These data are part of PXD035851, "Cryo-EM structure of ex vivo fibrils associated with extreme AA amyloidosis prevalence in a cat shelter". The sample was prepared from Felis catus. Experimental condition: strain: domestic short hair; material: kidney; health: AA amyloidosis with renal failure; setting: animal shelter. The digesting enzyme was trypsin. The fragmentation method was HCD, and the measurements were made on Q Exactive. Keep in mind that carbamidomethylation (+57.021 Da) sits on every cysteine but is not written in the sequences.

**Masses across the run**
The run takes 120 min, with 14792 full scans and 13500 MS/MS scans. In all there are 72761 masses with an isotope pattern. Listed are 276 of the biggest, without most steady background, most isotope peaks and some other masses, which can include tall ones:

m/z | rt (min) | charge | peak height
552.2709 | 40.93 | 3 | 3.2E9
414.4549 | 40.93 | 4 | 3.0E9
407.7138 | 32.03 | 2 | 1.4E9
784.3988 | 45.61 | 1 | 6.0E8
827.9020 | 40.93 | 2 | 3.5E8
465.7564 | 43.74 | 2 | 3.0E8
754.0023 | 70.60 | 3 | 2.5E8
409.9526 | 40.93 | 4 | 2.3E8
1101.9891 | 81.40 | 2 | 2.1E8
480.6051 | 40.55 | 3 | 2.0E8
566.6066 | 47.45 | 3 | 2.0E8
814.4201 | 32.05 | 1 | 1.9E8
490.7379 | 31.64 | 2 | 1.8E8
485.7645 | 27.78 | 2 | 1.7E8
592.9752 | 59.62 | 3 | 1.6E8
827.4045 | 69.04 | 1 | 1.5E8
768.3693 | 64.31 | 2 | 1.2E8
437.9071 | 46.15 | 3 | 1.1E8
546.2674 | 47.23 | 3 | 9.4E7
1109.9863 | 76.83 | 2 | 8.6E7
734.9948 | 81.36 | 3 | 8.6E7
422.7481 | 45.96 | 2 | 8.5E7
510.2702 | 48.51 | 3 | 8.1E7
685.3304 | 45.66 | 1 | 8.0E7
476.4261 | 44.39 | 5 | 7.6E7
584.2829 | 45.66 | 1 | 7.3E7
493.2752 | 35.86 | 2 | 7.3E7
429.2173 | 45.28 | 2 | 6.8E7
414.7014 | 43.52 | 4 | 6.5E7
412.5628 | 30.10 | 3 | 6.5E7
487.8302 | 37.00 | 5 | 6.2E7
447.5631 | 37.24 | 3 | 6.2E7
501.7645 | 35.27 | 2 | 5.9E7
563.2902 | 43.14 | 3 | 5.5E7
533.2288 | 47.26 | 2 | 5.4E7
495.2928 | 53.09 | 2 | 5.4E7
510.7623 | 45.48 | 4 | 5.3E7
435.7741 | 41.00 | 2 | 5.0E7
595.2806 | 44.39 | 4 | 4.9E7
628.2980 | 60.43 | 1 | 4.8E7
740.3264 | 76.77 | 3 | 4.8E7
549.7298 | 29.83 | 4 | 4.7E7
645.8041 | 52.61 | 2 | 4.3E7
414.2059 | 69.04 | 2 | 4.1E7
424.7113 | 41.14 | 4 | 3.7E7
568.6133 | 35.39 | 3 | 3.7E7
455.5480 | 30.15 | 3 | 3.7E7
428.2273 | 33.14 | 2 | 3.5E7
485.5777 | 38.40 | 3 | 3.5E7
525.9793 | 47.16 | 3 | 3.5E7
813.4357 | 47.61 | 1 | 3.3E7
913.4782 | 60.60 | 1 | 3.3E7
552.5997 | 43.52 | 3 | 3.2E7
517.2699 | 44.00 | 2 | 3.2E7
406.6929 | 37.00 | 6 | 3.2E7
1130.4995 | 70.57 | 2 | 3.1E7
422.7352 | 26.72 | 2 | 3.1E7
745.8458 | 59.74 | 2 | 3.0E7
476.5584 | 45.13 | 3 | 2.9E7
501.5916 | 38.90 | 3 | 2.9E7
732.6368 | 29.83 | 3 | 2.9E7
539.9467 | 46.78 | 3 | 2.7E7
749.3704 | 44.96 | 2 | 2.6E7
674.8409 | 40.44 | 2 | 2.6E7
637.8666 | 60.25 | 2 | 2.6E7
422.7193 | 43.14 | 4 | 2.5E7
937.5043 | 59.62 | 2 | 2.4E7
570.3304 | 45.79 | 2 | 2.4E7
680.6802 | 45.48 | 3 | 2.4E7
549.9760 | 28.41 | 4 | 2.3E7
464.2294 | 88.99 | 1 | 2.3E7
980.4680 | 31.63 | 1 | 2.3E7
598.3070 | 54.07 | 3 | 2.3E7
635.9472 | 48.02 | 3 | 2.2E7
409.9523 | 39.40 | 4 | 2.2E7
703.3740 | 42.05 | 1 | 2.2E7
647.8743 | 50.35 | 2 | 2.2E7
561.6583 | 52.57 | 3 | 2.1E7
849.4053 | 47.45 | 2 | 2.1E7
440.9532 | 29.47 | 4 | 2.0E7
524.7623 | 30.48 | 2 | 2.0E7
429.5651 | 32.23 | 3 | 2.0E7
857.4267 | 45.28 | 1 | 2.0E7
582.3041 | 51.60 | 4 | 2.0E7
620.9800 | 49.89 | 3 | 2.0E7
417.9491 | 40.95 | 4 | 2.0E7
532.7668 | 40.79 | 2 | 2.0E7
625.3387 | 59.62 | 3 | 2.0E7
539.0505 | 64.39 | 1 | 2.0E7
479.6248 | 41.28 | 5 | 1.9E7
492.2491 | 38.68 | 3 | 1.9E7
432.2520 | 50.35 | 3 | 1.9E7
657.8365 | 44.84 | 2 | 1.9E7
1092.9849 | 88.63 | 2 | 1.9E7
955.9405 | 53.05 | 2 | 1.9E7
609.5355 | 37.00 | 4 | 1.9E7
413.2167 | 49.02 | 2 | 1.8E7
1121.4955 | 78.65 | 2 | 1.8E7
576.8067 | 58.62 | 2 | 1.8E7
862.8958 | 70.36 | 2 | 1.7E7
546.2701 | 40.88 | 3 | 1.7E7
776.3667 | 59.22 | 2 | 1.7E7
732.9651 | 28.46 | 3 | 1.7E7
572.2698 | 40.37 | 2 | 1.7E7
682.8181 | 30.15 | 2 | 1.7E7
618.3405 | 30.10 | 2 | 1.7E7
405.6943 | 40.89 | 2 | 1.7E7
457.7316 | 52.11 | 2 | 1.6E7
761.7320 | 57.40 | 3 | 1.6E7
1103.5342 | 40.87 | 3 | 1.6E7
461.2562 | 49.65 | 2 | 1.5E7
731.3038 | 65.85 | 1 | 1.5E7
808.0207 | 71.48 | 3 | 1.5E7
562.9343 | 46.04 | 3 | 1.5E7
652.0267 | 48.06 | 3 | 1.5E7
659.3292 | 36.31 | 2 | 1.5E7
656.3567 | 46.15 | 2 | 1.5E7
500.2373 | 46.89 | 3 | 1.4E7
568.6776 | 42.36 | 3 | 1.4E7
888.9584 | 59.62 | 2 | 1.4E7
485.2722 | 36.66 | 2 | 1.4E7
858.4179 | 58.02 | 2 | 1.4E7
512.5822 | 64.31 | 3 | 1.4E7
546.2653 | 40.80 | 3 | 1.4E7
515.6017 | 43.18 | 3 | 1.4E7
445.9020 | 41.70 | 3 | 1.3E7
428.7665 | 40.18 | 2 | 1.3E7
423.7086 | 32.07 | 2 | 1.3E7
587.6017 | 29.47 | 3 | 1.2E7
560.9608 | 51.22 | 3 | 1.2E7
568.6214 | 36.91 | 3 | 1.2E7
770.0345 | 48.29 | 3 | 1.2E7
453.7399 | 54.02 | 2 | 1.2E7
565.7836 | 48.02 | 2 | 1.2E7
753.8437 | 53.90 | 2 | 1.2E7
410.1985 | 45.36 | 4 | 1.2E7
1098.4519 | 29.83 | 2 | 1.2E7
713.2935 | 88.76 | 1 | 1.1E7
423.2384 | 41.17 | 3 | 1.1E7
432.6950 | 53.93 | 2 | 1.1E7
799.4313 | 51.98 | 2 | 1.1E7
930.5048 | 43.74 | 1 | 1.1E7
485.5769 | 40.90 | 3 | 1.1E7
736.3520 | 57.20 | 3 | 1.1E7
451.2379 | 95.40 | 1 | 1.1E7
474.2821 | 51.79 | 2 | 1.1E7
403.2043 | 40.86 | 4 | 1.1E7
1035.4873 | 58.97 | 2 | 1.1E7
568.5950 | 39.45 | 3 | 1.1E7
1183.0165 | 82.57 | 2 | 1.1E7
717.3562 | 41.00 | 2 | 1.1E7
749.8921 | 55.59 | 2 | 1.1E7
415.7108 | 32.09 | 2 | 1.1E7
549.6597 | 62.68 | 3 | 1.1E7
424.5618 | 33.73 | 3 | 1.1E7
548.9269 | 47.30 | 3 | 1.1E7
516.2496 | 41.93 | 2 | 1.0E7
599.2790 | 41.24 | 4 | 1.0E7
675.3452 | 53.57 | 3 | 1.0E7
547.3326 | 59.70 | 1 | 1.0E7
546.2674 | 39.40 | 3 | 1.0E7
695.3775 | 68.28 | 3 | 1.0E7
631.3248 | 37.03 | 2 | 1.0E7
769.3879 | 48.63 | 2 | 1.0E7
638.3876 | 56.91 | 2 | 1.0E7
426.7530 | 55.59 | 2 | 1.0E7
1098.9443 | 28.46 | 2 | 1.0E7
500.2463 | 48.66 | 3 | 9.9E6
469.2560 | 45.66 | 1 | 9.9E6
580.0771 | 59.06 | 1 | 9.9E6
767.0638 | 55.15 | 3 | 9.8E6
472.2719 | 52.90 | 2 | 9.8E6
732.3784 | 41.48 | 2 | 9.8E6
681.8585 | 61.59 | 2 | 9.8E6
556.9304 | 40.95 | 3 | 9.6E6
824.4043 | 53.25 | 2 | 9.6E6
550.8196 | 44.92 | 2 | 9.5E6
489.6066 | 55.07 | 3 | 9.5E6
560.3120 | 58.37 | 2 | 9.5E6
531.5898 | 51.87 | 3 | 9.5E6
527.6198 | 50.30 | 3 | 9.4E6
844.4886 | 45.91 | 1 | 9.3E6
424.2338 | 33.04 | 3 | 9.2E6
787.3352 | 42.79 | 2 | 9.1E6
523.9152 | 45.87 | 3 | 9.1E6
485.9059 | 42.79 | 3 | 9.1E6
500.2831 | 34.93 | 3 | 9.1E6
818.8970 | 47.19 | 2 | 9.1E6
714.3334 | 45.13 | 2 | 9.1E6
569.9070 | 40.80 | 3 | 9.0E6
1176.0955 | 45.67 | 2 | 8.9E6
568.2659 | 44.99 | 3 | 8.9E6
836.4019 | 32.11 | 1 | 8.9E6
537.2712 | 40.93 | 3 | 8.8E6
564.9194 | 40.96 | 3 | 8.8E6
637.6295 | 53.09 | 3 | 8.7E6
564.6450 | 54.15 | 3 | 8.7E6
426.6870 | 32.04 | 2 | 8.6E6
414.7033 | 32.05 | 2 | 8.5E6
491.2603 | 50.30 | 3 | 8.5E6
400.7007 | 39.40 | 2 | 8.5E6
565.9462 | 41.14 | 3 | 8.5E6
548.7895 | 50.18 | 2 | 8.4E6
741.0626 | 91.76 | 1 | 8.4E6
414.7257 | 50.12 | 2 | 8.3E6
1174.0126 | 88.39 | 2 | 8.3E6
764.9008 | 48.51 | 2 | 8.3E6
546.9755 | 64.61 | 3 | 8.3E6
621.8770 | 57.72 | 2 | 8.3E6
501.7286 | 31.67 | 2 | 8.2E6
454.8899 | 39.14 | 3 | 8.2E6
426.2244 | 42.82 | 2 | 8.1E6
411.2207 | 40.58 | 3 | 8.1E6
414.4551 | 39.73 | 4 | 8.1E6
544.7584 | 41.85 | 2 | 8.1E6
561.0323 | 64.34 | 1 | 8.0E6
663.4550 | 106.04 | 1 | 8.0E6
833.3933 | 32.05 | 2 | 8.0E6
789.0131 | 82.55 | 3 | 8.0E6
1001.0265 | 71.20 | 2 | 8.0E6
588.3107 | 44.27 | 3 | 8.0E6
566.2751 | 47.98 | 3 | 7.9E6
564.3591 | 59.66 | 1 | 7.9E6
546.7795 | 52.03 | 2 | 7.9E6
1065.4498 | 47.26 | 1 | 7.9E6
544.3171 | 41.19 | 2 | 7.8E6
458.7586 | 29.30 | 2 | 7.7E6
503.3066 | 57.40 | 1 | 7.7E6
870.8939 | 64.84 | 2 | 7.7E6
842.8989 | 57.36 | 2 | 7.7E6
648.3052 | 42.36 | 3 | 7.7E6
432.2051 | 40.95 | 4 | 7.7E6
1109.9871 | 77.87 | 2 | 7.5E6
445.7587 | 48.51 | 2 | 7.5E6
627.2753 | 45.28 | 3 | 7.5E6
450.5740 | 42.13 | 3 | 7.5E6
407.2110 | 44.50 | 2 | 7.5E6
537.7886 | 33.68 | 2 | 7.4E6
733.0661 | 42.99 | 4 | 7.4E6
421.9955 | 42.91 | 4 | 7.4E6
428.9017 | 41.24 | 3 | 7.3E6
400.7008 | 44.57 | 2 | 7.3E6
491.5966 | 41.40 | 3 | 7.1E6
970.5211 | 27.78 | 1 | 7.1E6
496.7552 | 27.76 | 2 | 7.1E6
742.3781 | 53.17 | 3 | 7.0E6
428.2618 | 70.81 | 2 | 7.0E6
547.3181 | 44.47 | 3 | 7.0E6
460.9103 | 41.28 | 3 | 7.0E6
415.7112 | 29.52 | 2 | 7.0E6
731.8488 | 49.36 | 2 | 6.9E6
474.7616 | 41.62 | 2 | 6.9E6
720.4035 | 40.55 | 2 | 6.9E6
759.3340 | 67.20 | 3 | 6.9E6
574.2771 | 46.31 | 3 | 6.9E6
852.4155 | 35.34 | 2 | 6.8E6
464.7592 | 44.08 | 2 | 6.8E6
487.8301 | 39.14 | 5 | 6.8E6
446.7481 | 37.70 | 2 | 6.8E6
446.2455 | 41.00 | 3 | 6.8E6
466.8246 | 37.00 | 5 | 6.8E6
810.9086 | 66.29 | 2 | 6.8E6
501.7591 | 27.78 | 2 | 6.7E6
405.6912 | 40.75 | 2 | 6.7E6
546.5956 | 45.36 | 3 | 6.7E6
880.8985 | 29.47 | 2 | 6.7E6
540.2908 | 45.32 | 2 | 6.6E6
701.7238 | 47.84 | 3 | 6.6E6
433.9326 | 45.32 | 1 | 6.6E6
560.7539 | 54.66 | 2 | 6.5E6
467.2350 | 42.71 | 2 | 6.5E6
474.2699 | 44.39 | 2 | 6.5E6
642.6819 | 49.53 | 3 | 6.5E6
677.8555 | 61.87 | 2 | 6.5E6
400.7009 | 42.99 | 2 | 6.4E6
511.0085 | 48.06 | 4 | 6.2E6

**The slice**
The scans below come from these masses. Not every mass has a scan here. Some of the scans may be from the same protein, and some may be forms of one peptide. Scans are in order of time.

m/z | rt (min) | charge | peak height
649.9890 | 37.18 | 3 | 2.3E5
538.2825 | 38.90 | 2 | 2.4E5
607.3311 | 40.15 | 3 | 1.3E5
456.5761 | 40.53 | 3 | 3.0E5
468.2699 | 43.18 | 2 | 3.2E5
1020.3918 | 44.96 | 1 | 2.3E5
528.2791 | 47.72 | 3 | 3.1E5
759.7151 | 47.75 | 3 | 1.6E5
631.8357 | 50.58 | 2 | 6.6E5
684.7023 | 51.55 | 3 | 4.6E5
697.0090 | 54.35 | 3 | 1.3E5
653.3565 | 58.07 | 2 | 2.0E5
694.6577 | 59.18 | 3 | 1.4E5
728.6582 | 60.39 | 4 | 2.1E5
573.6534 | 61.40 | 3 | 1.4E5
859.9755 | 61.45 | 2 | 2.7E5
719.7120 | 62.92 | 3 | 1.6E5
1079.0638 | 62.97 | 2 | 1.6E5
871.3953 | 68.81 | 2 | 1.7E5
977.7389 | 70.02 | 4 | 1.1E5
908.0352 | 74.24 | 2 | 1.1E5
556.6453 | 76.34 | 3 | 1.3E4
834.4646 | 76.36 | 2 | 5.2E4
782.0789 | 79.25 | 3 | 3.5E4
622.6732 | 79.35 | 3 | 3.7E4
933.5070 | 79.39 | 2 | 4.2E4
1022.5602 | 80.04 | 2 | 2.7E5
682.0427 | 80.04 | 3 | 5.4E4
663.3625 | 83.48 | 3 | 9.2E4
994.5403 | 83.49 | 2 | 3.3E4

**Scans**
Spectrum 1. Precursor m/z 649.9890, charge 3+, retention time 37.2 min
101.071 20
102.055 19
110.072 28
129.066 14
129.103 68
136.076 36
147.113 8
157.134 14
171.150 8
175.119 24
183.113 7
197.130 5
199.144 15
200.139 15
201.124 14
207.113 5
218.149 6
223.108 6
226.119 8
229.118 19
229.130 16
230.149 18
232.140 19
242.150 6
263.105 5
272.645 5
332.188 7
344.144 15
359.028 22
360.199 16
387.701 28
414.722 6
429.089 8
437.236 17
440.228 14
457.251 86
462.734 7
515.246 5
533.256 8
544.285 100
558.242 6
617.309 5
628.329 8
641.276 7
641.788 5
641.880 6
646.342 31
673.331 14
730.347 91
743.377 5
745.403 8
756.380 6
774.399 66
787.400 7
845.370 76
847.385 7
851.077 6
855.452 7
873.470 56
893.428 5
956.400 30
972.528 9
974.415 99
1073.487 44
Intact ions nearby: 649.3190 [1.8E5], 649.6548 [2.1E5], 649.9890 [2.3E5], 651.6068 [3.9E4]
Top candidate: unidentified

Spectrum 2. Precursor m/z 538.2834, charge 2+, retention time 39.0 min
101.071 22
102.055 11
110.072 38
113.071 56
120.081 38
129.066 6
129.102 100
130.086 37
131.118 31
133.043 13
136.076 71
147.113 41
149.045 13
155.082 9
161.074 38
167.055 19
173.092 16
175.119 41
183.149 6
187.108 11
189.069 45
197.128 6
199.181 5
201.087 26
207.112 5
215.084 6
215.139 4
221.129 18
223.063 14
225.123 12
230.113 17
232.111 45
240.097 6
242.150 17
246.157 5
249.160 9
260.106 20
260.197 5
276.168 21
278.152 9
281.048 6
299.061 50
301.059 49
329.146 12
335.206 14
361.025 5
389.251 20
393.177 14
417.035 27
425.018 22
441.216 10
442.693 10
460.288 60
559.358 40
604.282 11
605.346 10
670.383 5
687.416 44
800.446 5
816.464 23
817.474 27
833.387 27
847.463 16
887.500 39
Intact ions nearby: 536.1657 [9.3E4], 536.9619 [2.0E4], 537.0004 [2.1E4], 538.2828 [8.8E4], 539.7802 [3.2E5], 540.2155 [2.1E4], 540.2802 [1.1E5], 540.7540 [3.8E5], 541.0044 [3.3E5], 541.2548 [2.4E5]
Top candidate: GMAEQVAITR
P(correct): 99%
From: 2-oxoglutarate dehydrogenase complex component E1 (OGDH, A0ABI7XWC9)
Assignments: 101.071 Imm-Q | 102.055 Imm-E | 161.074 a2 | 175.119 y1 | 189.069 b2 | 232.111 a3 | 260.106 b3 | 276.168 y2 | 329.146 internal-AEQ | 335.206 y6-H2O^2 | 389.251 y3 | 460.288 y4 | 559.358 y5 | 670.383 y6-NH3 | 687.416 y6 | 816.464 y7 | 887.500 y8

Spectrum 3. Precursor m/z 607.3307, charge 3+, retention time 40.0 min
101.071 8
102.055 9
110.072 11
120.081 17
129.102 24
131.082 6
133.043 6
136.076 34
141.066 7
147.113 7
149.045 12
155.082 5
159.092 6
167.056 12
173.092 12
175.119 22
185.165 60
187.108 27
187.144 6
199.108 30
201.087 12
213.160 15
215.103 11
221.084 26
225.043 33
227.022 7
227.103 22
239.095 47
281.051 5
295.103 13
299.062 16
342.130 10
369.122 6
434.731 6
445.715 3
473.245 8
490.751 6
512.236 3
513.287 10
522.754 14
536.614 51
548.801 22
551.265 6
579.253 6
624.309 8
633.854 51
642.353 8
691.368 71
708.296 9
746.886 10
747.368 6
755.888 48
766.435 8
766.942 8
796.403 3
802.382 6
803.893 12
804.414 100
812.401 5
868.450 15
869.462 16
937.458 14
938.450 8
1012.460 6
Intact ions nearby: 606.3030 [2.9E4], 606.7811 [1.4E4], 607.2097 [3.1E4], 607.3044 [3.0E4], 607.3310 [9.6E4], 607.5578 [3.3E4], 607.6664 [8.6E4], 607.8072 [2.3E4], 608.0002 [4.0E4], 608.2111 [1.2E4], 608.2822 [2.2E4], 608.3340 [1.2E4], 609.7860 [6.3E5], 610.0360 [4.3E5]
Top candidate: VIPEDGLAAQNPANVRR
P(correct): 90%
From: 2-oxoglutarate dehydrogenase complex component E1 (OGDH, A0ABI7XWC9)
Assignments: 101.071 Imm-Q | 102.055 Imm-E | 175.119 y1 | 185.165 a2 | 213.160 b2 | 342.130 internal-PED | 512.236 internal-PEDGL | 513.287 y9^2 | 536.614 y15^3 | 548.801 y10^2 | 633.854 y12^2 | 691.368 y13^2 | 746.886 y14-H2O^2 | 747.368 y14-NH3^2 | 755.888 y14^2 | 804.414 y15^2

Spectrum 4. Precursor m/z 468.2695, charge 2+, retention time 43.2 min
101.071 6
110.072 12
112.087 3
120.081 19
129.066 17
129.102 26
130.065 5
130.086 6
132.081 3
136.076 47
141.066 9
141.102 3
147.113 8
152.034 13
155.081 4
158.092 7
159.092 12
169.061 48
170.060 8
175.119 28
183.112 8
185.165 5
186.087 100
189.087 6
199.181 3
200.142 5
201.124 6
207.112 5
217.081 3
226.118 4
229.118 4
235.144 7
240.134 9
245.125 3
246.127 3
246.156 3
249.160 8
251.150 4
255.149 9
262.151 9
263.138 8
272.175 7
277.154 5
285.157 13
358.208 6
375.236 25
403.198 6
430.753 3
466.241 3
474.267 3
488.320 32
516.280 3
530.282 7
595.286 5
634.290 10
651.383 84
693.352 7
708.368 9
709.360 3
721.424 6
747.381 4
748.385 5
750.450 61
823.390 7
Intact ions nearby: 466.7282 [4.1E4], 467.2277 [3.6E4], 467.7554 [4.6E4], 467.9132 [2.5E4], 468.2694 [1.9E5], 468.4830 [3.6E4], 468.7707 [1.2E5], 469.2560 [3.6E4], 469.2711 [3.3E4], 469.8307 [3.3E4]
Top candidate: GQVYILSR
P(correct): 99%
From: argininosuccinate synthase (ASS1, A0ABI7Y4R5)
Assignments: 101.071 Imm-Q | 112.087 Imm-R-NH3 | 136.076 Imm-Y | 158.092 a2 | 169.061 b2-NH3 | 175.119 y1 | 183.112 internal-LS-H2O | 186.087 b2 | 201.124 internal-LS | 235.144 internal-VY-CO | 245.125 y2-NH3 | 249.160 internal-YI-CO | 262.151 y2 | 263.138 internal-VY | 277.154 internal-YI | 285.157 b3 | 358.208 y3-NH3 | 375.236 y3 | 430.753 y7-H2O^2 | 488.320 y4 | 651.383 y5 | 750.450 y6

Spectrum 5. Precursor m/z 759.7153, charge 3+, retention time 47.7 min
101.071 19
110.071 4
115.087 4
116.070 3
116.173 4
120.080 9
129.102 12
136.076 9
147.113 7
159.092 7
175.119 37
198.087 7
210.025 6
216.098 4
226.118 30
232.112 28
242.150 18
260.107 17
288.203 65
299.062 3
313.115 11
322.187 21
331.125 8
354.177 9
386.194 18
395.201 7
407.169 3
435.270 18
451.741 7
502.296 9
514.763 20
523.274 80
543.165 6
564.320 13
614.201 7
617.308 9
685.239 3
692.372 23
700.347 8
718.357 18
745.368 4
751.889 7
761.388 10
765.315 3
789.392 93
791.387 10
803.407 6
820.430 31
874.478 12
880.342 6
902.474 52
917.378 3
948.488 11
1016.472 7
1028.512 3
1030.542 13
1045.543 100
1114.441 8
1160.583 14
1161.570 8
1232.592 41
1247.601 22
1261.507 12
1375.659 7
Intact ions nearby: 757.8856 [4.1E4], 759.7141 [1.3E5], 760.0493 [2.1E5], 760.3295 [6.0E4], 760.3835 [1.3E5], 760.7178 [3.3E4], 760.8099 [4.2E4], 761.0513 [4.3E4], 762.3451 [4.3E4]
Top candidate: VRETMTALQSDPQQQELFR
P(correct): 99%
From: Very long-chain specific acyl-CoA dehydrogenase, mitochondrial (ACADVL, A0ABI7XMS7)
Assignments: 101.071 Imm-Q | 120.080 b2-NH3^2 | 175.119 y1 | 198.087 internal-QS-H2O | 216.098 internal-QS | 226.118 internal-PQ | 242.150 internal-LQ | 313.115 internal-QSD-H2O | 322.187 y2 | 331.125 internal-QSD | 354.177 internal-PQQ | 386.194 b7-H2O^2 | 395.201 b7^2 | 435.270 y3 | 451.741 b8^2 | 514.763 y8-NH3^2 | 523.274 y8^2 | 617.308 b5 | 692.372 y5 | 700.347 b6-H2O | 718.357 b6 | 789.392 b7 | 803.407 y6-NH3 | 820.430 y6 | 874.478 a8 | 902.474 b8 | 948.488 y7 | 1028.512 y8-NH3 | 1030.542 b9 | 1045.543 y8 | 1232.592 b11 | 1247.601 y10 | 1375.659 y11

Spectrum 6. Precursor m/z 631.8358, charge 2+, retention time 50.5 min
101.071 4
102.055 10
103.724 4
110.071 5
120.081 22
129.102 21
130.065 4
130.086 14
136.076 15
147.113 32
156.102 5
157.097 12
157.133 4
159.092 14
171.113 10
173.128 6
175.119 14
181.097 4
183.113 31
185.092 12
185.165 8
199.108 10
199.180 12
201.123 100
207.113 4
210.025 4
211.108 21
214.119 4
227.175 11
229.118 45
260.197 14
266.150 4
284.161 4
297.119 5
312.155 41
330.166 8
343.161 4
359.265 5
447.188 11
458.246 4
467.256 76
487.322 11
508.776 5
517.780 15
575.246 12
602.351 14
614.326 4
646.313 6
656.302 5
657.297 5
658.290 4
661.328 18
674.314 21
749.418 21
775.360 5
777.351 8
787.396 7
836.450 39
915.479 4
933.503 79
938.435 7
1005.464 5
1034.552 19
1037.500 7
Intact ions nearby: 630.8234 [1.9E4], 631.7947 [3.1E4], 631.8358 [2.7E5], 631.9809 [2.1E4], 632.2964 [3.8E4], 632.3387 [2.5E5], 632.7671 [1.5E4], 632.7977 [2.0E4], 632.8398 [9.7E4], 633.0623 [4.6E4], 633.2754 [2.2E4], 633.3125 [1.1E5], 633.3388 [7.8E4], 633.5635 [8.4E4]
Top candidate: EVTPSFDQVIK
P(correct): 99%
From: Mitochondrial carrier 2 (MTCH2, A0ABI7YAP6)
Assignments: 101.071 Imm-Q | 102.055 a1 | 120.081 Imm-F | 129.102 y1-H2O | 130.086 y1-NH3 | 147.113 y1 | 157.097 internal-PS-CO | 171.113 internal-TP-CO | 181.097 internal-TP-H2O | 185.092 internal-PS | 199.108 internal-TP | 201.123 a2 | 211.108 b2-H2O | 229.118 b2 | 260.197 y2 | 312.155 b3-H2O | 330.166 b3 | 343.161 internal-DQV | 359.265 y3 | 447.188 internal-PSFD | 458.246 y8-H2O^2 | 467.256 y8^2 | 487.322 y4 | 508.776 y9-H2O^2 | 517.780 y9^2 | 575.246 internal-PSFDQ | 602.351 y5 | 674.314 internal-PSFDQV | 749.418 y6 | 836.450 y7 | 933.503 y8 | 1034.552 y9

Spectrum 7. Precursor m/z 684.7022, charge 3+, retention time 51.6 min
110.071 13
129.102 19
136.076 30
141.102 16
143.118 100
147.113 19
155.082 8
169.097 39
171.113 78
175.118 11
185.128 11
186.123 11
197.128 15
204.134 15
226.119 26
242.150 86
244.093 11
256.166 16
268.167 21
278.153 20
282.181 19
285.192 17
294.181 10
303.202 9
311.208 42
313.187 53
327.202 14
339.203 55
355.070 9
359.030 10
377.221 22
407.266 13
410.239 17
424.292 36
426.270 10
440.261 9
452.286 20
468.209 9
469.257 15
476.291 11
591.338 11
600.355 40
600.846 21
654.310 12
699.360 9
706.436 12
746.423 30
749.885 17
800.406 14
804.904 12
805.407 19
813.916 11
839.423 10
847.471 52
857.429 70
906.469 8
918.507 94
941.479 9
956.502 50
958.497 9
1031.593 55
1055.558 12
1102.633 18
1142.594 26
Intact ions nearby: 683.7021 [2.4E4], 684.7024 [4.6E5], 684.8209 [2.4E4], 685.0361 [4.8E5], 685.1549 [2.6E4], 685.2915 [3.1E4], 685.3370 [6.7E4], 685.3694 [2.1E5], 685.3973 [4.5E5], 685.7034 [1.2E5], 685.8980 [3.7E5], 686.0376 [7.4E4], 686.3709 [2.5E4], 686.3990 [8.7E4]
Top candidate: AVAALQGEGLSVVGTVCHVGK
P(correct): 99%
From: Dehydrogenase/reductase SDR family member 4 (LOC101098145, A0ABI7ZW35)
Assignments: 110.071 Imm-H | 129.102 y1-H2O | 143.118 a2 | 147.113 y1 | 171.113 b2 | 185.128 internal-AL | 186.123 y2-H2O | 204.134 y2 | 242.150 b3 | 244.093 internal-GEG | 256.166 internal-AAL | 285.192 y3-H2O | 303.202 y3 | 313.187 b4 | 426.270 b5 | 440.261 y4 | 699.360 y6 | 749.885 y15^2 | 800.406 y7 | 804.904 y16-H2O^2 | 805.407 y16-NH3^2 | 813.916 y16^2 | 839.423 y8-H2O | 857.429 y8 | 956.502 y9 | 1055.558 y10 | 1142.594 y11
Likely co-fragmented peptide: LGPALATGNVVVMK, 2+, precursor 685.40. Ions: 268.167 b3 | 278.153 y2 | 339.203 b4 | 377.221 y3 | 452.286 b5 | 476.291 y4 | 746.423 y7 | 847.471 y8 | 918.507 y9 | 1031.593 y10 | 1102.633 y11

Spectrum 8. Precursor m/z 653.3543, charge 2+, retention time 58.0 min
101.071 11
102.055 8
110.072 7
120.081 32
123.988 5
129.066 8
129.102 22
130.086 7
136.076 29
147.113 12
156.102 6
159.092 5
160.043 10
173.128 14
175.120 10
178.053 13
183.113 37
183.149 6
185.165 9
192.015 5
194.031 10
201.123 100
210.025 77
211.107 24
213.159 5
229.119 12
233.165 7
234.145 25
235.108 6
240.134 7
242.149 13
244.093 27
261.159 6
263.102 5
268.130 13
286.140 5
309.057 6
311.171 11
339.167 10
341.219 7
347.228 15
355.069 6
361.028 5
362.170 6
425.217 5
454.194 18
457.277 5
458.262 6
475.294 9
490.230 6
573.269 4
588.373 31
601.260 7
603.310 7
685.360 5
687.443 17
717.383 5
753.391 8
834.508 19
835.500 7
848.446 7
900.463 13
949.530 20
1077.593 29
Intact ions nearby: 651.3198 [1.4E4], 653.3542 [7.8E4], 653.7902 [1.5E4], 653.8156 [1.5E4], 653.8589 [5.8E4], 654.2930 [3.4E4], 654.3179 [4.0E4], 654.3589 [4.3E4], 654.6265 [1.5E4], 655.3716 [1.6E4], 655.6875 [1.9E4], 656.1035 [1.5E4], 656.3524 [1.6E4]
Top candidate: EVGADFVLQISK
P(correct): 99%
From: Sorbitol dehydrogenase (SORD, A0ABI8A7R5)
Assignments: 101.071 Imm-Q | 102.055 a1 | 120.081 Imm-F | 129.066 internal-GA | 129.102 y1-H2O | 130.086 y1-NH3 | 147.113 y1 | 185.165 internal-VL-CO | 201.123 a2 | 211.107 b2-H2O | 213.159 internal-VL | 229.119 b2 | 234.145 y2 | 235.108 internal-DF-CO | 242.149 internal-LQ | 244.093 internal-GAD | 263.102 internal-DF | 268.130 b3-H2O | 286.140 b3 | 339.167 b4-H2O | 341.219 internal-VLQ | 347.228 y3 | 362.170 internal-DFV | 454.194 b5-H2O | 457.277 y4-H2O | 458.262 y4-NH3 | 588.373 y5 | 601.260 b6-H2O | 687.443 y6 | 834.508 y7 | 949.530 y8 | 1077.593 y10

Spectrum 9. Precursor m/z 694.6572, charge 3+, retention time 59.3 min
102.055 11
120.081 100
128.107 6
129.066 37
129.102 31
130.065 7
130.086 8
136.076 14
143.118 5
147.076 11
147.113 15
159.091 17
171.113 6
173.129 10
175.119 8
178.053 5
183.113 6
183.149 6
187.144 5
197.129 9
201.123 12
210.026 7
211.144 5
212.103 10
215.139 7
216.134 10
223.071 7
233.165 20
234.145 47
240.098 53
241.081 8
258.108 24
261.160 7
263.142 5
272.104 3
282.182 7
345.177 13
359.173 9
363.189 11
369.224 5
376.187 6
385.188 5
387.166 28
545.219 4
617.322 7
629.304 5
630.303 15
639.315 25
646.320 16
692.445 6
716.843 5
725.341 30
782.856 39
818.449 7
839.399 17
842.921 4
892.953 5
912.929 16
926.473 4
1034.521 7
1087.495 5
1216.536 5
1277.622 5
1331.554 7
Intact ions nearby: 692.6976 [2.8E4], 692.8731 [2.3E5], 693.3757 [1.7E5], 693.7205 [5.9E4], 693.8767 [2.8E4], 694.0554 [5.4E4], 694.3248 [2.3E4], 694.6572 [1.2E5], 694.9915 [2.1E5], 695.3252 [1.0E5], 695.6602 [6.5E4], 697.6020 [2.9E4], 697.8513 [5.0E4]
Top candidate: EQFLDGDGWTDRWIESK
P(correct): 99%
From: Calreticulin (CALR, A0ABI8ARZ6)
Assignments: 102.055 a1 | 120.081 Imm-F | 129.102 y1-H2O | 130.086 y1-NH3 | 147.113 y1 | 159.091 Imm-W | 216.134 y2-H2O | 233.165 internal-FL-CO | 234.145 y2 | 240.098 b2-H2O | 241.081 b2-NH3 | 258.108 b2 | 261.160 internal-FL | 345.177 y3-H2O | 363.189 y3 | 376.187 internal-FLD | 387.166 b3-H2O | 630.303 y10-H2O^2 | 639.315 y10^2 | 725.341 y12^2 | 782.856 y13^2 | 818.449 y6 | 839.399 y14^2 | 912.929 y15^2 | 1034.521 y8 | 1277.622 y10

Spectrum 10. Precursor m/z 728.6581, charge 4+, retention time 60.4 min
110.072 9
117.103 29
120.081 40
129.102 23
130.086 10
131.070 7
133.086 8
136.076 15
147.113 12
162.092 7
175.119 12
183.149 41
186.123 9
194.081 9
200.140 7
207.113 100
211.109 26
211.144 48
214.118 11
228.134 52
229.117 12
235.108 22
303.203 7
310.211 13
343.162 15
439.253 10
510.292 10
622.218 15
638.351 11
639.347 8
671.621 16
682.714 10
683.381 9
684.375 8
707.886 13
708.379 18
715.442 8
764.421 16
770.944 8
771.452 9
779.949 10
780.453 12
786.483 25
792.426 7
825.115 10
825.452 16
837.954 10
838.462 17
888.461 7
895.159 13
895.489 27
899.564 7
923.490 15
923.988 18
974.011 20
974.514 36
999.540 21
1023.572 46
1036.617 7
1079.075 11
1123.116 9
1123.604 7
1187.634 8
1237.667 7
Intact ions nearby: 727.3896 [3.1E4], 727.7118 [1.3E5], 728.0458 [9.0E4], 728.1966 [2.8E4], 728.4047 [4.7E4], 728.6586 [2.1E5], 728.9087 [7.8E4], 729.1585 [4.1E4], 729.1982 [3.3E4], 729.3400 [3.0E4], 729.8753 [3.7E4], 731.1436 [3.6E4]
Top candidate: VQPLVEAQPNVDKLVEDHLAVQSLIR selected as M+1
P(correct): 90%
From: 2-oxoglutarate dehydrogenase complex component E1 (OGDH, A0ABI7XWC9)
Assignments: 110.072 Imm-H | 175.119 y1 | 200.140 a2 | 211.109 b2-NH3 | 228.134 b2 | 310.211 internal-PLV | 439.253 internal-PLVE | 510.292 internal-PLVEA | 638.351 internal-PLVEAQ | 671.621 y24^4 | 682.714 y18^3 | 715.442 y6 | 786.483 y7 | 825.115 y22^3 | 825.452 y22^3 M+1 | 895.159 y24^3 | 895.489 y24^3 M+1 | 899.564 y8 | 1023.572 y18^2 | 1036.617 y9 | 1079.075 y19-NH3^2 | 1123.116 y20^2 | 1187.634 y21^2

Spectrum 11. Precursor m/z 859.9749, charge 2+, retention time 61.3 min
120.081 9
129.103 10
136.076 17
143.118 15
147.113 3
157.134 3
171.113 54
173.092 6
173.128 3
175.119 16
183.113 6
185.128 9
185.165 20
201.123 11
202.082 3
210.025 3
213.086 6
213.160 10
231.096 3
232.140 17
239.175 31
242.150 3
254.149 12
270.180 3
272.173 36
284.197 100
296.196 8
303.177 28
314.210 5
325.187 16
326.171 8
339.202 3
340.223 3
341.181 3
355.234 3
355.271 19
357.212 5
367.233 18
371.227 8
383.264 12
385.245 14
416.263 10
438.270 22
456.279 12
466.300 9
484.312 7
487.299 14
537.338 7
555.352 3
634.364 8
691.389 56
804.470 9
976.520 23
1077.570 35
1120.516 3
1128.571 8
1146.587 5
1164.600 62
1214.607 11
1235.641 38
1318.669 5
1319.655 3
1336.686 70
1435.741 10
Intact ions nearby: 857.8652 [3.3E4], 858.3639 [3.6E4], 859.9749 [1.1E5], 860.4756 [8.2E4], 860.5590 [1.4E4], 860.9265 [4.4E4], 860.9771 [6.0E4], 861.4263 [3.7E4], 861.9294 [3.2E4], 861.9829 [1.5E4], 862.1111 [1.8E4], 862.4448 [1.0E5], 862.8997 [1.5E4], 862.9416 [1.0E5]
Top candidate: VALVTASTDGIGFAIAGR
P(correct): 99%
From: Dehydrogenase/reductase SDR family member 4 (LOC101098145, A0ABI7ZW35)
Assignments: 120.081 Imm-F | 143.118 a2 | 157.134 internal-AL-CO | 171.113 b2 | 173.092 internal-TA | 173.128 internal-VT-CO | 175.119 y1 | 183.113 internal-VT-H2O | 185.128 internal-AL | 185.165 internal-LV-CO | 201.123 internal-VT | 213.160 internal-LV | 232.140 y2 | 242.150 internal-IAG | 284.197 b3 | 296.196 internal-LVT-H2O | 303.177 y3 | 314.210 internal-LVT | 355.271 a4 | 383.264 b4 | 385.245 internal-ALVT | 416.263 y4 | 466.300 b5-H2O | 484.312 b5 | 487.299 y5 | 537.338 b6-H2O | 555.352 b6 | 634.364 y6 | 691.389 y7 | 804.470 y8 | 976.520 y10 | 1077.570 y11 | 1146.587 y12-H2O | 1164.600 y12 | 1235.641 y13 | 1318.669 y14-H2O | 1319.655 y14-NH3 | 1336.686 y14 | 1435.741 y15

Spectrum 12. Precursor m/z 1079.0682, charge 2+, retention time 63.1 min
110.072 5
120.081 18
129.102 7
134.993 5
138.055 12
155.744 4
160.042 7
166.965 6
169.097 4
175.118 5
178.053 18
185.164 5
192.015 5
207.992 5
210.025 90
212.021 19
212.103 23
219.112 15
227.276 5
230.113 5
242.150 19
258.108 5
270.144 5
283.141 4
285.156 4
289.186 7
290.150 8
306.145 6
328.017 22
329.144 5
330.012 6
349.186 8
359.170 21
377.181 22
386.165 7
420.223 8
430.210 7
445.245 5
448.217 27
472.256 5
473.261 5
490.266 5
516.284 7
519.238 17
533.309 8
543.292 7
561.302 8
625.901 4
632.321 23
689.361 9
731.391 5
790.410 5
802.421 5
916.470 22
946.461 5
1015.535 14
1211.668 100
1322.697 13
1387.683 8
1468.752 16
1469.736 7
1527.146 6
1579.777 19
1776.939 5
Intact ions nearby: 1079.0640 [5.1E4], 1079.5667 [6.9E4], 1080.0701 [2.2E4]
Top candidate: ASAFALQEQPVVNAVIDDAAK
P(correct): 99%
From: Dihydrolipoyllysine-residue succinyltransferase component of 2-oxoglutarate dehydrogenase complex, mitochondrial (DLST, A0ABI8ACZ6)
Assignments: 120.081 Imm-F | 129.102 y1-H2O | 212.103 b3-H2O | 219.112 internal-AF | 230.113 b3 | 242.150 internal-LQ | 258.108 internal-QE | 285.156 internal-VNA | 289.186 y3 | 290.150 internal-AFA | 306.145 internal-SAF | 349.186 a4 | 359.170 b4-H2O | 377.181 b4 | 386.165 internal-QEQ | 420.223 a5 | 430.210 b5-H2O | 448.217 b5 | 519.238 y5 | 533.309 a6 | 543.292 b6-H2O | 561.302 b6 | 632.321 y6 | 689.361 b7 | 731.391 y7 | 802.421 y8 | 916.470 y9 | 946.461 b9 | 1015.535 y10 | 1211.668 y12 | 1322.697 y13-NH3 | 1468.752 y14 | 1579.777 y15-NH3

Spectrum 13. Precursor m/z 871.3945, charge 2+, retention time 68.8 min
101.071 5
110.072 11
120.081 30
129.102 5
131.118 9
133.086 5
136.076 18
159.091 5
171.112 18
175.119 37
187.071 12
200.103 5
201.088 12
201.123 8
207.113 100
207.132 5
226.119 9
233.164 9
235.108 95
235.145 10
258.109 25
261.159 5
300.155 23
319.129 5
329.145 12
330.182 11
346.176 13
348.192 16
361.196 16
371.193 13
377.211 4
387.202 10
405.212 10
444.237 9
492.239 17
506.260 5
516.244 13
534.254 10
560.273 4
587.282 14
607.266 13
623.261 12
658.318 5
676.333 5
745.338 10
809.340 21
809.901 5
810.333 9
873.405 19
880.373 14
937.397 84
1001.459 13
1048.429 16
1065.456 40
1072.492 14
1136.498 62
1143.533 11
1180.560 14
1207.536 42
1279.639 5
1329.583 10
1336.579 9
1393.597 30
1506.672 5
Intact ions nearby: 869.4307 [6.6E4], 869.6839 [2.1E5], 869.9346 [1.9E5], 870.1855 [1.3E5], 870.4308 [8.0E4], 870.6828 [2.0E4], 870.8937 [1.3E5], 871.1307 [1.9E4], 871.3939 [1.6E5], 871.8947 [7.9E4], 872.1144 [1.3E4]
Top candidate: no peptide assigned

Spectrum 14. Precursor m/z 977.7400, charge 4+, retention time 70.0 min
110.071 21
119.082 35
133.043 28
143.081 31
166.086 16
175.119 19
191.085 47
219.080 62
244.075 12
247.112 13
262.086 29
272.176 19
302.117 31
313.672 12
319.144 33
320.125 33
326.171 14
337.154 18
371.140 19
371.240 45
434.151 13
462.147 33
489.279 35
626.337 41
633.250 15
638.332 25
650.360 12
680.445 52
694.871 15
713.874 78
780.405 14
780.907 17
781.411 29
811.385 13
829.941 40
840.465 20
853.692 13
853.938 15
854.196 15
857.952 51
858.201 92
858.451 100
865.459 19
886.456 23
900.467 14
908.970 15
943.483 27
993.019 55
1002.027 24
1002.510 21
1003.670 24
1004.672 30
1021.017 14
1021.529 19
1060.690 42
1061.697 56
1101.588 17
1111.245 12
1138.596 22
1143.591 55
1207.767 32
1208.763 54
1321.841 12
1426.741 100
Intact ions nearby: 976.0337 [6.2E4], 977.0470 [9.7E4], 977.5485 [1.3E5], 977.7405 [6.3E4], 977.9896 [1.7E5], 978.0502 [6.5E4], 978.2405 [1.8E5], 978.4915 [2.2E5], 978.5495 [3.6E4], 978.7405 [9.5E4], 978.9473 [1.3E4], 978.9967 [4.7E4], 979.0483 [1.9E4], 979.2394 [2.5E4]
Top candidate: SMTCPPTGLTEDILTHIGNVASSVPVENFTIHGGLSR
P(correct): 90%
From: 2-oxoglutarate dehydrogenase complex component E1 (OGDH, A0ABI7XWC9)
Assignments: 110.071 Imm-H | 133.043 Imm-C(cam) | 175.119 y1 | 191.085 a2 | 219.080 b2 | 302.117 b3-H2O | 313.672 y6^2 | 320.125 b3 | 326.171 internal-PVE | 462.147 b4-H2O | 489.279 y5 | 626.337 y6 | 713.874 y13^2 | 840.465 y8 | 1021.017 y20^2 | 1101.588 y10 | 1111.245 y32^3 | 1143.591 y33^3 | 1426.741 y13

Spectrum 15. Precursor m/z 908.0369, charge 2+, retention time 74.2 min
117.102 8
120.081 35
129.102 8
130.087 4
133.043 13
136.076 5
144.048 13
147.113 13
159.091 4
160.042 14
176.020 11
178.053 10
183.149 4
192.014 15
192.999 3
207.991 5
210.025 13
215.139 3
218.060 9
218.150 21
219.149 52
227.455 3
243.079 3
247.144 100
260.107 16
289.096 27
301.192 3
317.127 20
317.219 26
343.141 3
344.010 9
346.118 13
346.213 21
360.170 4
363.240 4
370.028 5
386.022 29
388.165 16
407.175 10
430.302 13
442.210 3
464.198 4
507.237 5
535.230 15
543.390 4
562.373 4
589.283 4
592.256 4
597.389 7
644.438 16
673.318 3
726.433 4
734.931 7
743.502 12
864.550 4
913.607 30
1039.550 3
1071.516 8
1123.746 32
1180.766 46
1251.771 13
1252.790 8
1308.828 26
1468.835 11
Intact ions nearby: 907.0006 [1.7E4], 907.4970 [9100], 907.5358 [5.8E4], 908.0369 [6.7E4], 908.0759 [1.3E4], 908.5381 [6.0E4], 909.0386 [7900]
Top candidate: VFVCGAGPIGLVTLIVAK selected as M+1
P(correct): 99%
From: Sorbitol dehydrogenase (SORD, A0ABI8A7R5)
Assignments: 120.081 Imm-F | 129.102 y1-H2O | 130.087 y1-NH3 | 133.043 Imm-C(cam) | 147.113 y1 | 215.139 internal-TL | 218.060 internal-CG | 218.150 y2 | 219.149 a2 | 247.144 b2 | 260.107 internal-VC | 289.096 internal-CGA | 317.127 internal-VCG | 317.219 y3 | 346.118 internal-CGAG | 346.213 b3 | 388.165 internal-VCGA | 407.175 internal-FVC | 430.302 y4 | 464.198 internal-FVCG | 543.390 y5 | 562.373 y11^2 | 644.438 y6 | 673.318 b7-H2O | 734.931 y15^2 | 743.502 y7 | 913.607 y9 | 1123.746 y11 | 1180.766 y12 | 1308.828 y14

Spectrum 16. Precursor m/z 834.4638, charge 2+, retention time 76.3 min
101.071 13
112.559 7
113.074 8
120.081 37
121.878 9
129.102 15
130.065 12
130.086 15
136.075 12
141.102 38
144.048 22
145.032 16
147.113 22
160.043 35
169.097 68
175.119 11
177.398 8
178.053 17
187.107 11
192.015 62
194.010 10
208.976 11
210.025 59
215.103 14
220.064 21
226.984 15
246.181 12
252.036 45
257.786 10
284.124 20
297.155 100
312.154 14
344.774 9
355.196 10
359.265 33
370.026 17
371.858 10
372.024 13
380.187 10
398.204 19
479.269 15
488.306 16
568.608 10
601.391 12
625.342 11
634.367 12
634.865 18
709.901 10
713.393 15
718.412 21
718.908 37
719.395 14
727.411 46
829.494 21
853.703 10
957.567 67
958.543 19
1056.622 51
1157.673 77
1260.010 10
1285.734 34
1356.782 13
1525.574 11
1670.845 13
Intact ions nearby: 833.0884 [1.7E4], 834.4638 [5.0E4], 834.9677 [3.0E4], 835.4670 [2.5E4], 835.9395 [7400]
Top candidate: VDPAQTVQEVLELVK
P(correct): 99%
From: Peptidase M20 dimerisation domain-containing protein (PM20D1, A0ABI7XTH0)
Assignments: 101.071 Imm-Q | 129.102 y1-H2O | 130.086 y1-NH3 | 147.113 y1 | 187.107 a2 | 215.103 b2 | 246.181 y2 | 284.124 internal-DPA | 297.155 internal-PAQ | 312.154 b3 | 359.265 y3 | 398.204 internal-PAQT | 488.306 y4 | 601.391 y5 | 634.367 y11-H2O^2 | 634.865 y11-NH3^2 | 718.412 y13-H2O^2 | 718.908 y13-NH3^2 | 727.411 y13^2 | 829.494 y7 | 957.567 y8 | 1056.622 y9 | 1157.673 y10 | 1285.734 y11 | 1356.782 y12

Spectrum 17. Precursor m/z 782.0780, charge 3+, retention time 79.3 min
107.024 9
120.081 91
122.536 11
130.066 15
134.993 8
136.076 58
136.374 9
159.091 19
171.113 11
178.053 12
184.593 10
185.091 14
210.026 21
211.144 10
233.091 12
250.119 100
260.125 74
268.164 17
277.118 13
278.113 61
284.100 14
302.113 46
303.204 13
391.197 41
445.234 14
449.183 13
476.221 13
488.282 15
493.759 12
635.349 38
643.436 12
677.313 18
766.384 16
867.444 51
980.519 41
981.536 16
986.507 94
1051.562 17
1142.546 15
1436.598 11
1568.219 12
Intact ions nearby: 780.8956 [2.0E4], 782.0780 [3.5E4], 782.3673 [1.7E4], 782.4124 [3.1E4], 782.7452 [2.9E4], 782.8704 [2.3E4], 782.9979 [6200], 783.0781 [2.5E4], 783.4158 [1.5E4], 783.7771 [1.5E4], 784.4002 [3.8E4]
Top candidate: NYITNALVTTTTALTMFNAGVK
P(correct): 90%
From: Peptidase M20 dimerisation domain-containing protein (PM20D1, A0ABI7XTH0)
Assignments: 120.081 Imm-F | 136.076 Imm-Y | 250.119 a2 | 278.113 b2 | 303.204 y3 | 391.197 b3 | 488.282 y5 | 635.349 y6 | 677.313 b6 | 766.384 y7 | 867.444 y8 | 980.519 y9 | 1051.562 y10

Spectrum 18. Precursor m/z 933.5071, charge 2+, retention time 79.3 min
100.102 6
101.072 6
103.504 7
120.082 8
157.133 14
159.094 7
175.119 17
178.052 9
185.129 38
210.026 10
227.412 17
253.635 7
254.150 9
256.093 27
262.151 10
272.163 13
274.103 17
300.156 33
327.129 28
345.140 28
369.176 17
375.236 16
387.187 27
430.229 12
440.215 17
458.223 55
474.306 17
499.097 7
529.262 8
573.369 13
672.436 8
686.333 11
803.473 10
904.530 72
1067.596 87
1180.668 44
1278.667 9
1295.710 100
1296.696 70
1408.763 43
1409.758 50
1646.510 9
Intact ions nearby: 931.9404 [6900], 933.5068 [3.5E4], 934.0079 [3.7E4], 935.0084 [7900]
Top candidate: LADSAIDLYTMVVVLSR
P(correct): 99%
From: Very long-chain specific acyl-CoA dehydrogenase, mitochondrial (ACADVL, A0ABI7XMS7)
Assignments: 157.133 a2 | 175.119 y1 | 185.129 b2 | 256.093 internal-ADS-H2O | 262.151 y2 | 272.163 a3 | 274.103 internal-ADS | 300.156 b3 | 345.140 internal-ADSA | 369.176 b4-H2O | 375.236 y3 | 387.187 b4 | 430.229 a5 | 440.215 b5-H2O | 458.223 b5 | 474.306 y4 | 573.369 y5 | 672.436 y6 | 686.333 b7 | 803.473 y7 | 904.530 y8 | 1067.596 y9 | 1180.668 y10 | 1278.667 y11-NH3 | 1295.710 y11 | 1408.763 y12 | 1409.758 y12 M+1

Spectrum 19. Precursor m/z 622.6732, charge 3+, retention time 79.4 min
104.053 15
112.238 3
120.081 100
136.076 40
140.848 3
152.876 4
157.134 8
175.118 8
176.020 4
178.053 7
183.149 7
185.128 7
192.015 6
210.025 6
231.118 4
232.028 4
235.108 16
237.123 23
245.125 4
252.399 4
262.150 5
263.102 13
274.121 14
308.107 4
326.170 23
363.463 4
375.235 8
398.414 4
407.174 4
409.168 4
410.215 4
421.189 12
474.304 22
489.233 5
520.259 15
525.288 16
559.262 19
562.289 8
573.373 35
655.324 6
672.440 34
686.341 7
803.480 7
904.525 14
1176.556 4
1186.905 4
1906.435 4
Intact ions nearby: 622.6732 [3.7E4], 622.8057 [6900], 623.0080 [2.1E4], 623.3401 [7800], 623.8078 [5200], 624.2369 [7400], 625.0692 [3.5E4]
Same neutral mass as scan 18, in a different charge state and at about the same time. The peaks in common include that scan's y1, y2, y3, y4, y5, y6, y7 and y8.
Top candidate: LADSAIDLYTMVVVLSR
P(correct): 99%
From: Very long-chain specific acyl-CoA dehydrogenase, mitochondrial (ACADVL, A0ABI7XMS7)
Assignments: 104.053 Imm-M | 136.076 Imm-Y | 157.134 a2 | 175.118 y1 | 185.128 b2 | 231.118 internal-MV | 245.125 y2-NH3 | 262.150 y2 | 375.235 y3 | 474.304 y4 | 525.288 y9-H2O^2 | 573.373 y5 | 672.440 y6 | 686.341 b7 | 803.480 y7 | 904.525 y8 | 1176.556 b11-H2O

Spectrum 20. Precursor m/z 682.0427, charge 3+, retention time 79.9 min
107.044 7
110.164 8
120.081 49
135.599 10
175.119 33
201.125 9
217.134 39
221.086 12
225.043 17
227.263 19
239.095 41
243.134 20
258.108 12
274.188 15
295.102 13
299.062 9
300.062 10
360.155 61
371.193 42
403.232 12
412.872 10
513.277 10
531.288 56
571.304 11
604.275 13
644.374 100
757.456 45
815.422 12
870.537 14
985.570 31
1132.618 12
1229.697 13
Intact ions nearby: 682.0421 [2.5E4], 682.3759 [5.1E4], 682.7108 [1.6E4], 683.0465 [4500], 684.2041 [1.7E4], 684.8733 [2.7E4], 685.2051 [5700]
Top candidate: IEQLSPFPFDLLLQEVR
P(correct): 99%
From: 2-oxoglutarate dehydrogenase complex component E1 (OGDH, A0ABI7XWC9)
Assignments: 120.081 Imm-F | 175.119 y1 | 201.125 internal-LS | 243.134 b2 | 258.108 internal-EQ | 274.188 y2 | 360.155 internal-PFD | 371.193 b3 | 403.232 y3 | 513.277 y4-H2O | 531.288 y4 | 571.304 b5 | 604.275 internal-PFPFD | 644.374 y5 | 757.456 y6 | 815.422 b7 | 870.537 y7 | 985.570 y8 | 1132.618 y9 | 1229.697 y10

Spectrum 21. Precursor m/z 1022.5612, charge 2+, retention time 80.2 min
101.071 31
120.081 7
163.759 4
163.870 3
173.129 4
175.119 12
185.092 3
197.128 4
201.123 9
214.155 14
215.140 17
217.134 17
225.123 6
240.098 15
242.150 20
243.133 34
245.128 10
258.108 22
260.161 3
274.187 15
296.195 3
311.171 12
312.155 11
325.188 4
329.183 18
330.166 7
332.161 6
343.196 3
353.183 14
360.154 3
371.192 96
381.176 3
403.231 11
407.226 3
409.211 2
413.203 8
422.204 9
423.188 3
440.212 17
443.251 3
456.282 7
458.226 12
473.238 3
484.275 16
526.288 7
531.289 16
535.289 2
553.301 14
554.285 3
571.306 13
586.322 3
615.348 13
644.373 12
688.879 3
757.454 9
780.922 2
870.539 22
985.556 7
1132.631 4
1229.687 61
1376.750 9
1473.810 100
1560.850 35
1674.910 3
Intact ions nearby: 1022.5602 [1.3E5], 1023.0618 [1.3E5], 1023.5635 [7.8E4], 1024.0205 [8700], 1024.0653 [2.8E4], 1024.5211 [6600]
Same neutral mass as scan 20, at another charge and at about the same time. The peaks in common include scan 20's y3, y4, y5, y6, y7, y8, y9 and y10.
Top candidate: IEQLSPFPFDLLLQEVR
P(correct): 99%
From: 2-oxoglutarate dehydrogenase complex component E1 (OGDH, A0ABI7XWC9)
Assignments: 101.071 Imm-Q | 120.081 Imm-F | 173.129 internal-LS-CO | 175.119 y1 | 185.092 internal-SP | 201.123 internal-LS | 214.155 internal-QL-CO | 215.140 a2 | 217.134 internal-PF-CO | 225.123 b2-H2O | 240.098 internal-EQ-H2O | 242.150 internal-QL | 243.133 b2 | 245.128 internal-PF | 258.108 internal-EQ | 274.187 y2 | 311.171 internal-QLS-H2O | 329.183 internal-QLS | 332.161 internal-SPF | 343.196 a3 | 353.183 b3-H2O | 360.154 internal-PFD | 371.192 b3 | 403.231 y3 | 456.282 a4 | 458.226 internal-EQLS | 473.238 internal-PFDL | 484.275 b4 | 531.289 y4 | 553.301 b5-H2O | 554.285 b5-NH3 | 571.306 b5 | 586.322 internal-PFDLL | 615.348 y10^2 | 644.373 y5 | 688.879 y11^2 | 757.454 y6 | 780.922 y13^2 | 870.539 y7 | 985.556 y8 | 1132.631 y9 | 1229.687 y10 | 1376.750 y11 | 1473.810 y12 | 1560.850 y13

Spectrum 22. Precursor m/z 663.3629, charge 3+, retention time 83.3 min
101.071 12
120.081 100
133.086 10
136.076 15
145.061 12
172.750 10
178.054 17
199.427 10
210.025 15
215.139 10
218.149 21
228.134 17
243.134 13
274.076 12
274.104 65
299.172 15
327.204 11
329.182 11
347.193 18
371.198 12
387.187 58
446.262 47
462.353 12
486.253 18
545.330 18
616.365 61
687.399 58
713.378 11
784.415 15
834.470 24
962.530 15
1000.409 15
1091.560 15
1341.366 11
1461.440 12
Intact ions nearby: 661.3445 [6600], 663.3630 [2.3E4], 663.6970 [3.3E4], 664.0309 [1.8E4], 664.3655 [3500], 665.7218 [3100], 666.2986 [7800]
Top candidate: SGELVVQALEQFAAVVEAK
P(correct): 99%
From: Very long-chain specific acyl-CoA dehydrogenase, mitochondrial (ACADVL, A0ABI7XMS7)
Assignments: 101.071 Imm-Q | 120.081 Imm-F | 145.061 b2 | 215.139 internal-EL-CO | 218.149 y2 | 228.134 internal-VQ | 243.134 internal-EL | 274.104 b3 | 299.172 internal-VQA | 327.204 internal-VVQ | 329.182 y3-H2O | 347.193 y3 | 387.187 b4 | 446.262 y4 | 486.253 b5 | 545.330 y5 | 616.365 y6 | 687.399 y7 | 713.378 b7 | 784.415 b8 | 834.470 y8 | 962.530 y9 | 1091.560 y10

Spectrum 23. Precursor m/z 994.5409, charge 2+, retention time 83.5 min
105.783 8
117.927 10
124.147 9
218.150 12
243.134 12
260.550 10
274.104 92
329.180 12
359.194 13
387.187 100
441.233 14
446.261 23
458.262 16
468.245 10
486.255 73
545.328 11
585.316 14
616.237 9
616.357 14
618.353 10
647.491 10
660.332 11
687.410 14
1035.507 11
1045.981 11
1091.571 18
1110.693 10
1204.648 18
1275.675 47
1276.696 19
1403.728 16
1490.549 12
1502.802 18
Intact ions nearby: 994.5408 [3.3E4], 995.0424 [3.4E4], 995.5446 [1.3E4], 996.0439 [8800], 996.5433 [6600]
The same neutral mass as scan 22, at another charge and at about the same time. The peaks in common include that scan's b4, b5, y2, y4, y5, y6, y7 and y10.
Top candidate: SGELVVQALEQFAAVVEAK
P(correct): 99%
From: Very long-chain specific acyl-CoA dehydrogenase, mitochondrial (ACADVL, A0ABI7XMS7)
Assignments: 218.150 y2 | 243.134 internal-EL | 274.104 b3 | 329.180 y3-H2O | 359.194 a4 | 387.187 b4 | 446.261 y4 | 458.262 a5 | 468.245 b5-H2O | 486.255 b5 | 545.328 y5 | 585.316 b6 | 616.357 y6 | 687.410 y7 | 1091.571 y10 | 1204.648 y11 | 1275.675 y12 | 1403.728 y13 | 1502.802 y14

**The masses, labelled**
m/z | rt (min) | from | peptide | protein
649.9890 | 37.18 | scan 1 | unknown | -
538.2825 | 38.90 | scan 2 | GMAEQVAITR | OGDH
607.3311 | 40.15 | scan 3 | VIPEDGLAAQNPANVRR | OGDH
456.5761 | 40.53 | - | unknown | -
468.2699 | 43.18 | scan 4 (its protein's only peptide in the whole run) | GQVYILSR | ASS1 (rests on one peptide)
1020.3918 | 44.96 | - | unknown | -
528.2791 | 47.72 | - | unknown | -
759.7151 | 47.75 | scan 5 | VRETMTALQSDPQQQELFR | ACADVL
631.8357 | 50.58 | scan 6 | EVTPSFDQVIK | MTCH2
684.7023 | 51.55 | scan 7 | AVAALQGEGLSVVGTVCHVGK | Dehydrogenase/reductase SDR family member 4 (A0ABI7ZW35)
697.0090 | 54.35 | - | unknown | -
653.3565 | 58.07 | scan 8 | EVGADFVLQISK | SORD
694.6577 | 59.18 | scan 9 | EQFLDGDGWTDRWIESK | CALR
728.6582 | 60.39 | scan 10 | VQPLVEAQPNVDKLVEDHLAVQSLIR selected as M+1 | OGDH
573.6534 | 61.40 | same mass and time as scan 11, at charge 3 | VALVTASTDGIGFAIAGR | Dehydrogenase/reductase SDR family member 4 (A0ABI7ZW35)
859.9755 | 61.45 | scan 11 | VALVTASTDGIGFAIAGR | Dehydrogenase/reductase SDR family member 4 (A0ABI7ZW35)
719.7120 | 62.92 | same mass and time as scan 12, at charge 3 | ASAFALQEQPVVNAVIDDAAK | DLST
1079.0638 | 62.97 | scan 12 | ASAFALQEQPVVNAVIDDAAK | DLST
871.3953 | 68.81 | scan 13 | unknown | -
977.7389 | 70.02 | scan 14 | SMTCPPTGLTEDILTHIGNVASSVPVENFTIHGGLSR | OGDH
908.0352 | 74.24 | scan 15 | VFVCGAGPIGLVTLIVAK selected as M+1 | SORD
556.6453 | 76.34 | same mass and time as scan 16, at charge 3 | VDPAQTVQEVLELVK | PM20D1
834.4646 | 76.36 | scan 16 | VDPAQTVQEVLELVK | PM20D1
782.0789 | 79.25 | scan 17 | NYITNALVTTTTALTMFNAGVK | PM20D1
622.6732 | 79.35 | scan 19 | LADSAIDLYTMVVVLSR | ACADVL
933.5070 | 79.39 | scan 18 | LADSAIDLYTMVVVLSR | ACADVL
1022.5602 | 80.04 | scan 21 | IEQLSPFPFDLLLQEVR | OGDH
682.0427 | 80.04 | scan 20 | IEQLSPFPFDLLLQEVR | OGDH
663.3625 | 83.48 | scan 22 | SGELVVQALEQFAAVVEAK | ACADVL
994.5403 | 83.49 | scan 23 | SGELVVQALEQFAAVVEAK | ACADVL

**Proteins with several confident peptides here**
- Scans 2, 3, 10, 14, 20 and 21: 5 peptides of 2-oxoglutarate dehydrogenase complex component E1 (OGDH, A0ABI7XWC9). These scans cover residues 287-312, 793-829, 1076-1092 and 1112-1138 of its 1215 residues.
- Scans 5, 18, 19, 22 and 23: 3 peptides of Very long-chain specific acyl-CoA dehydrogenase, mitochondrial (ACADVL, A0ABI7XMS7). These scans cover residues 532-550, 568-584 and 614-632 of its 655 residues.
- Scans 7 and 11: 2 peptides of Dehydrogenase/reductase SDR family member 4 (LOC101098145, A0ABI7ZW35). These scans cover residues 35-52 and 73-93 of its 307 residues.
- Scans 8 and 15: 2 peptides of Sorbitol dehydrogenase (SORD, A0ABI8A7R5). These scans cover residues 175-192 and 214-225 of its 356 residues.
- Scans 16 and 17: 2 peptides of Peptidase M20 dimerisation domain-containing protein (PM20D1, A0ABI7XTH0). These scans cover residues 328-349 and 365-379 of its 503 residues.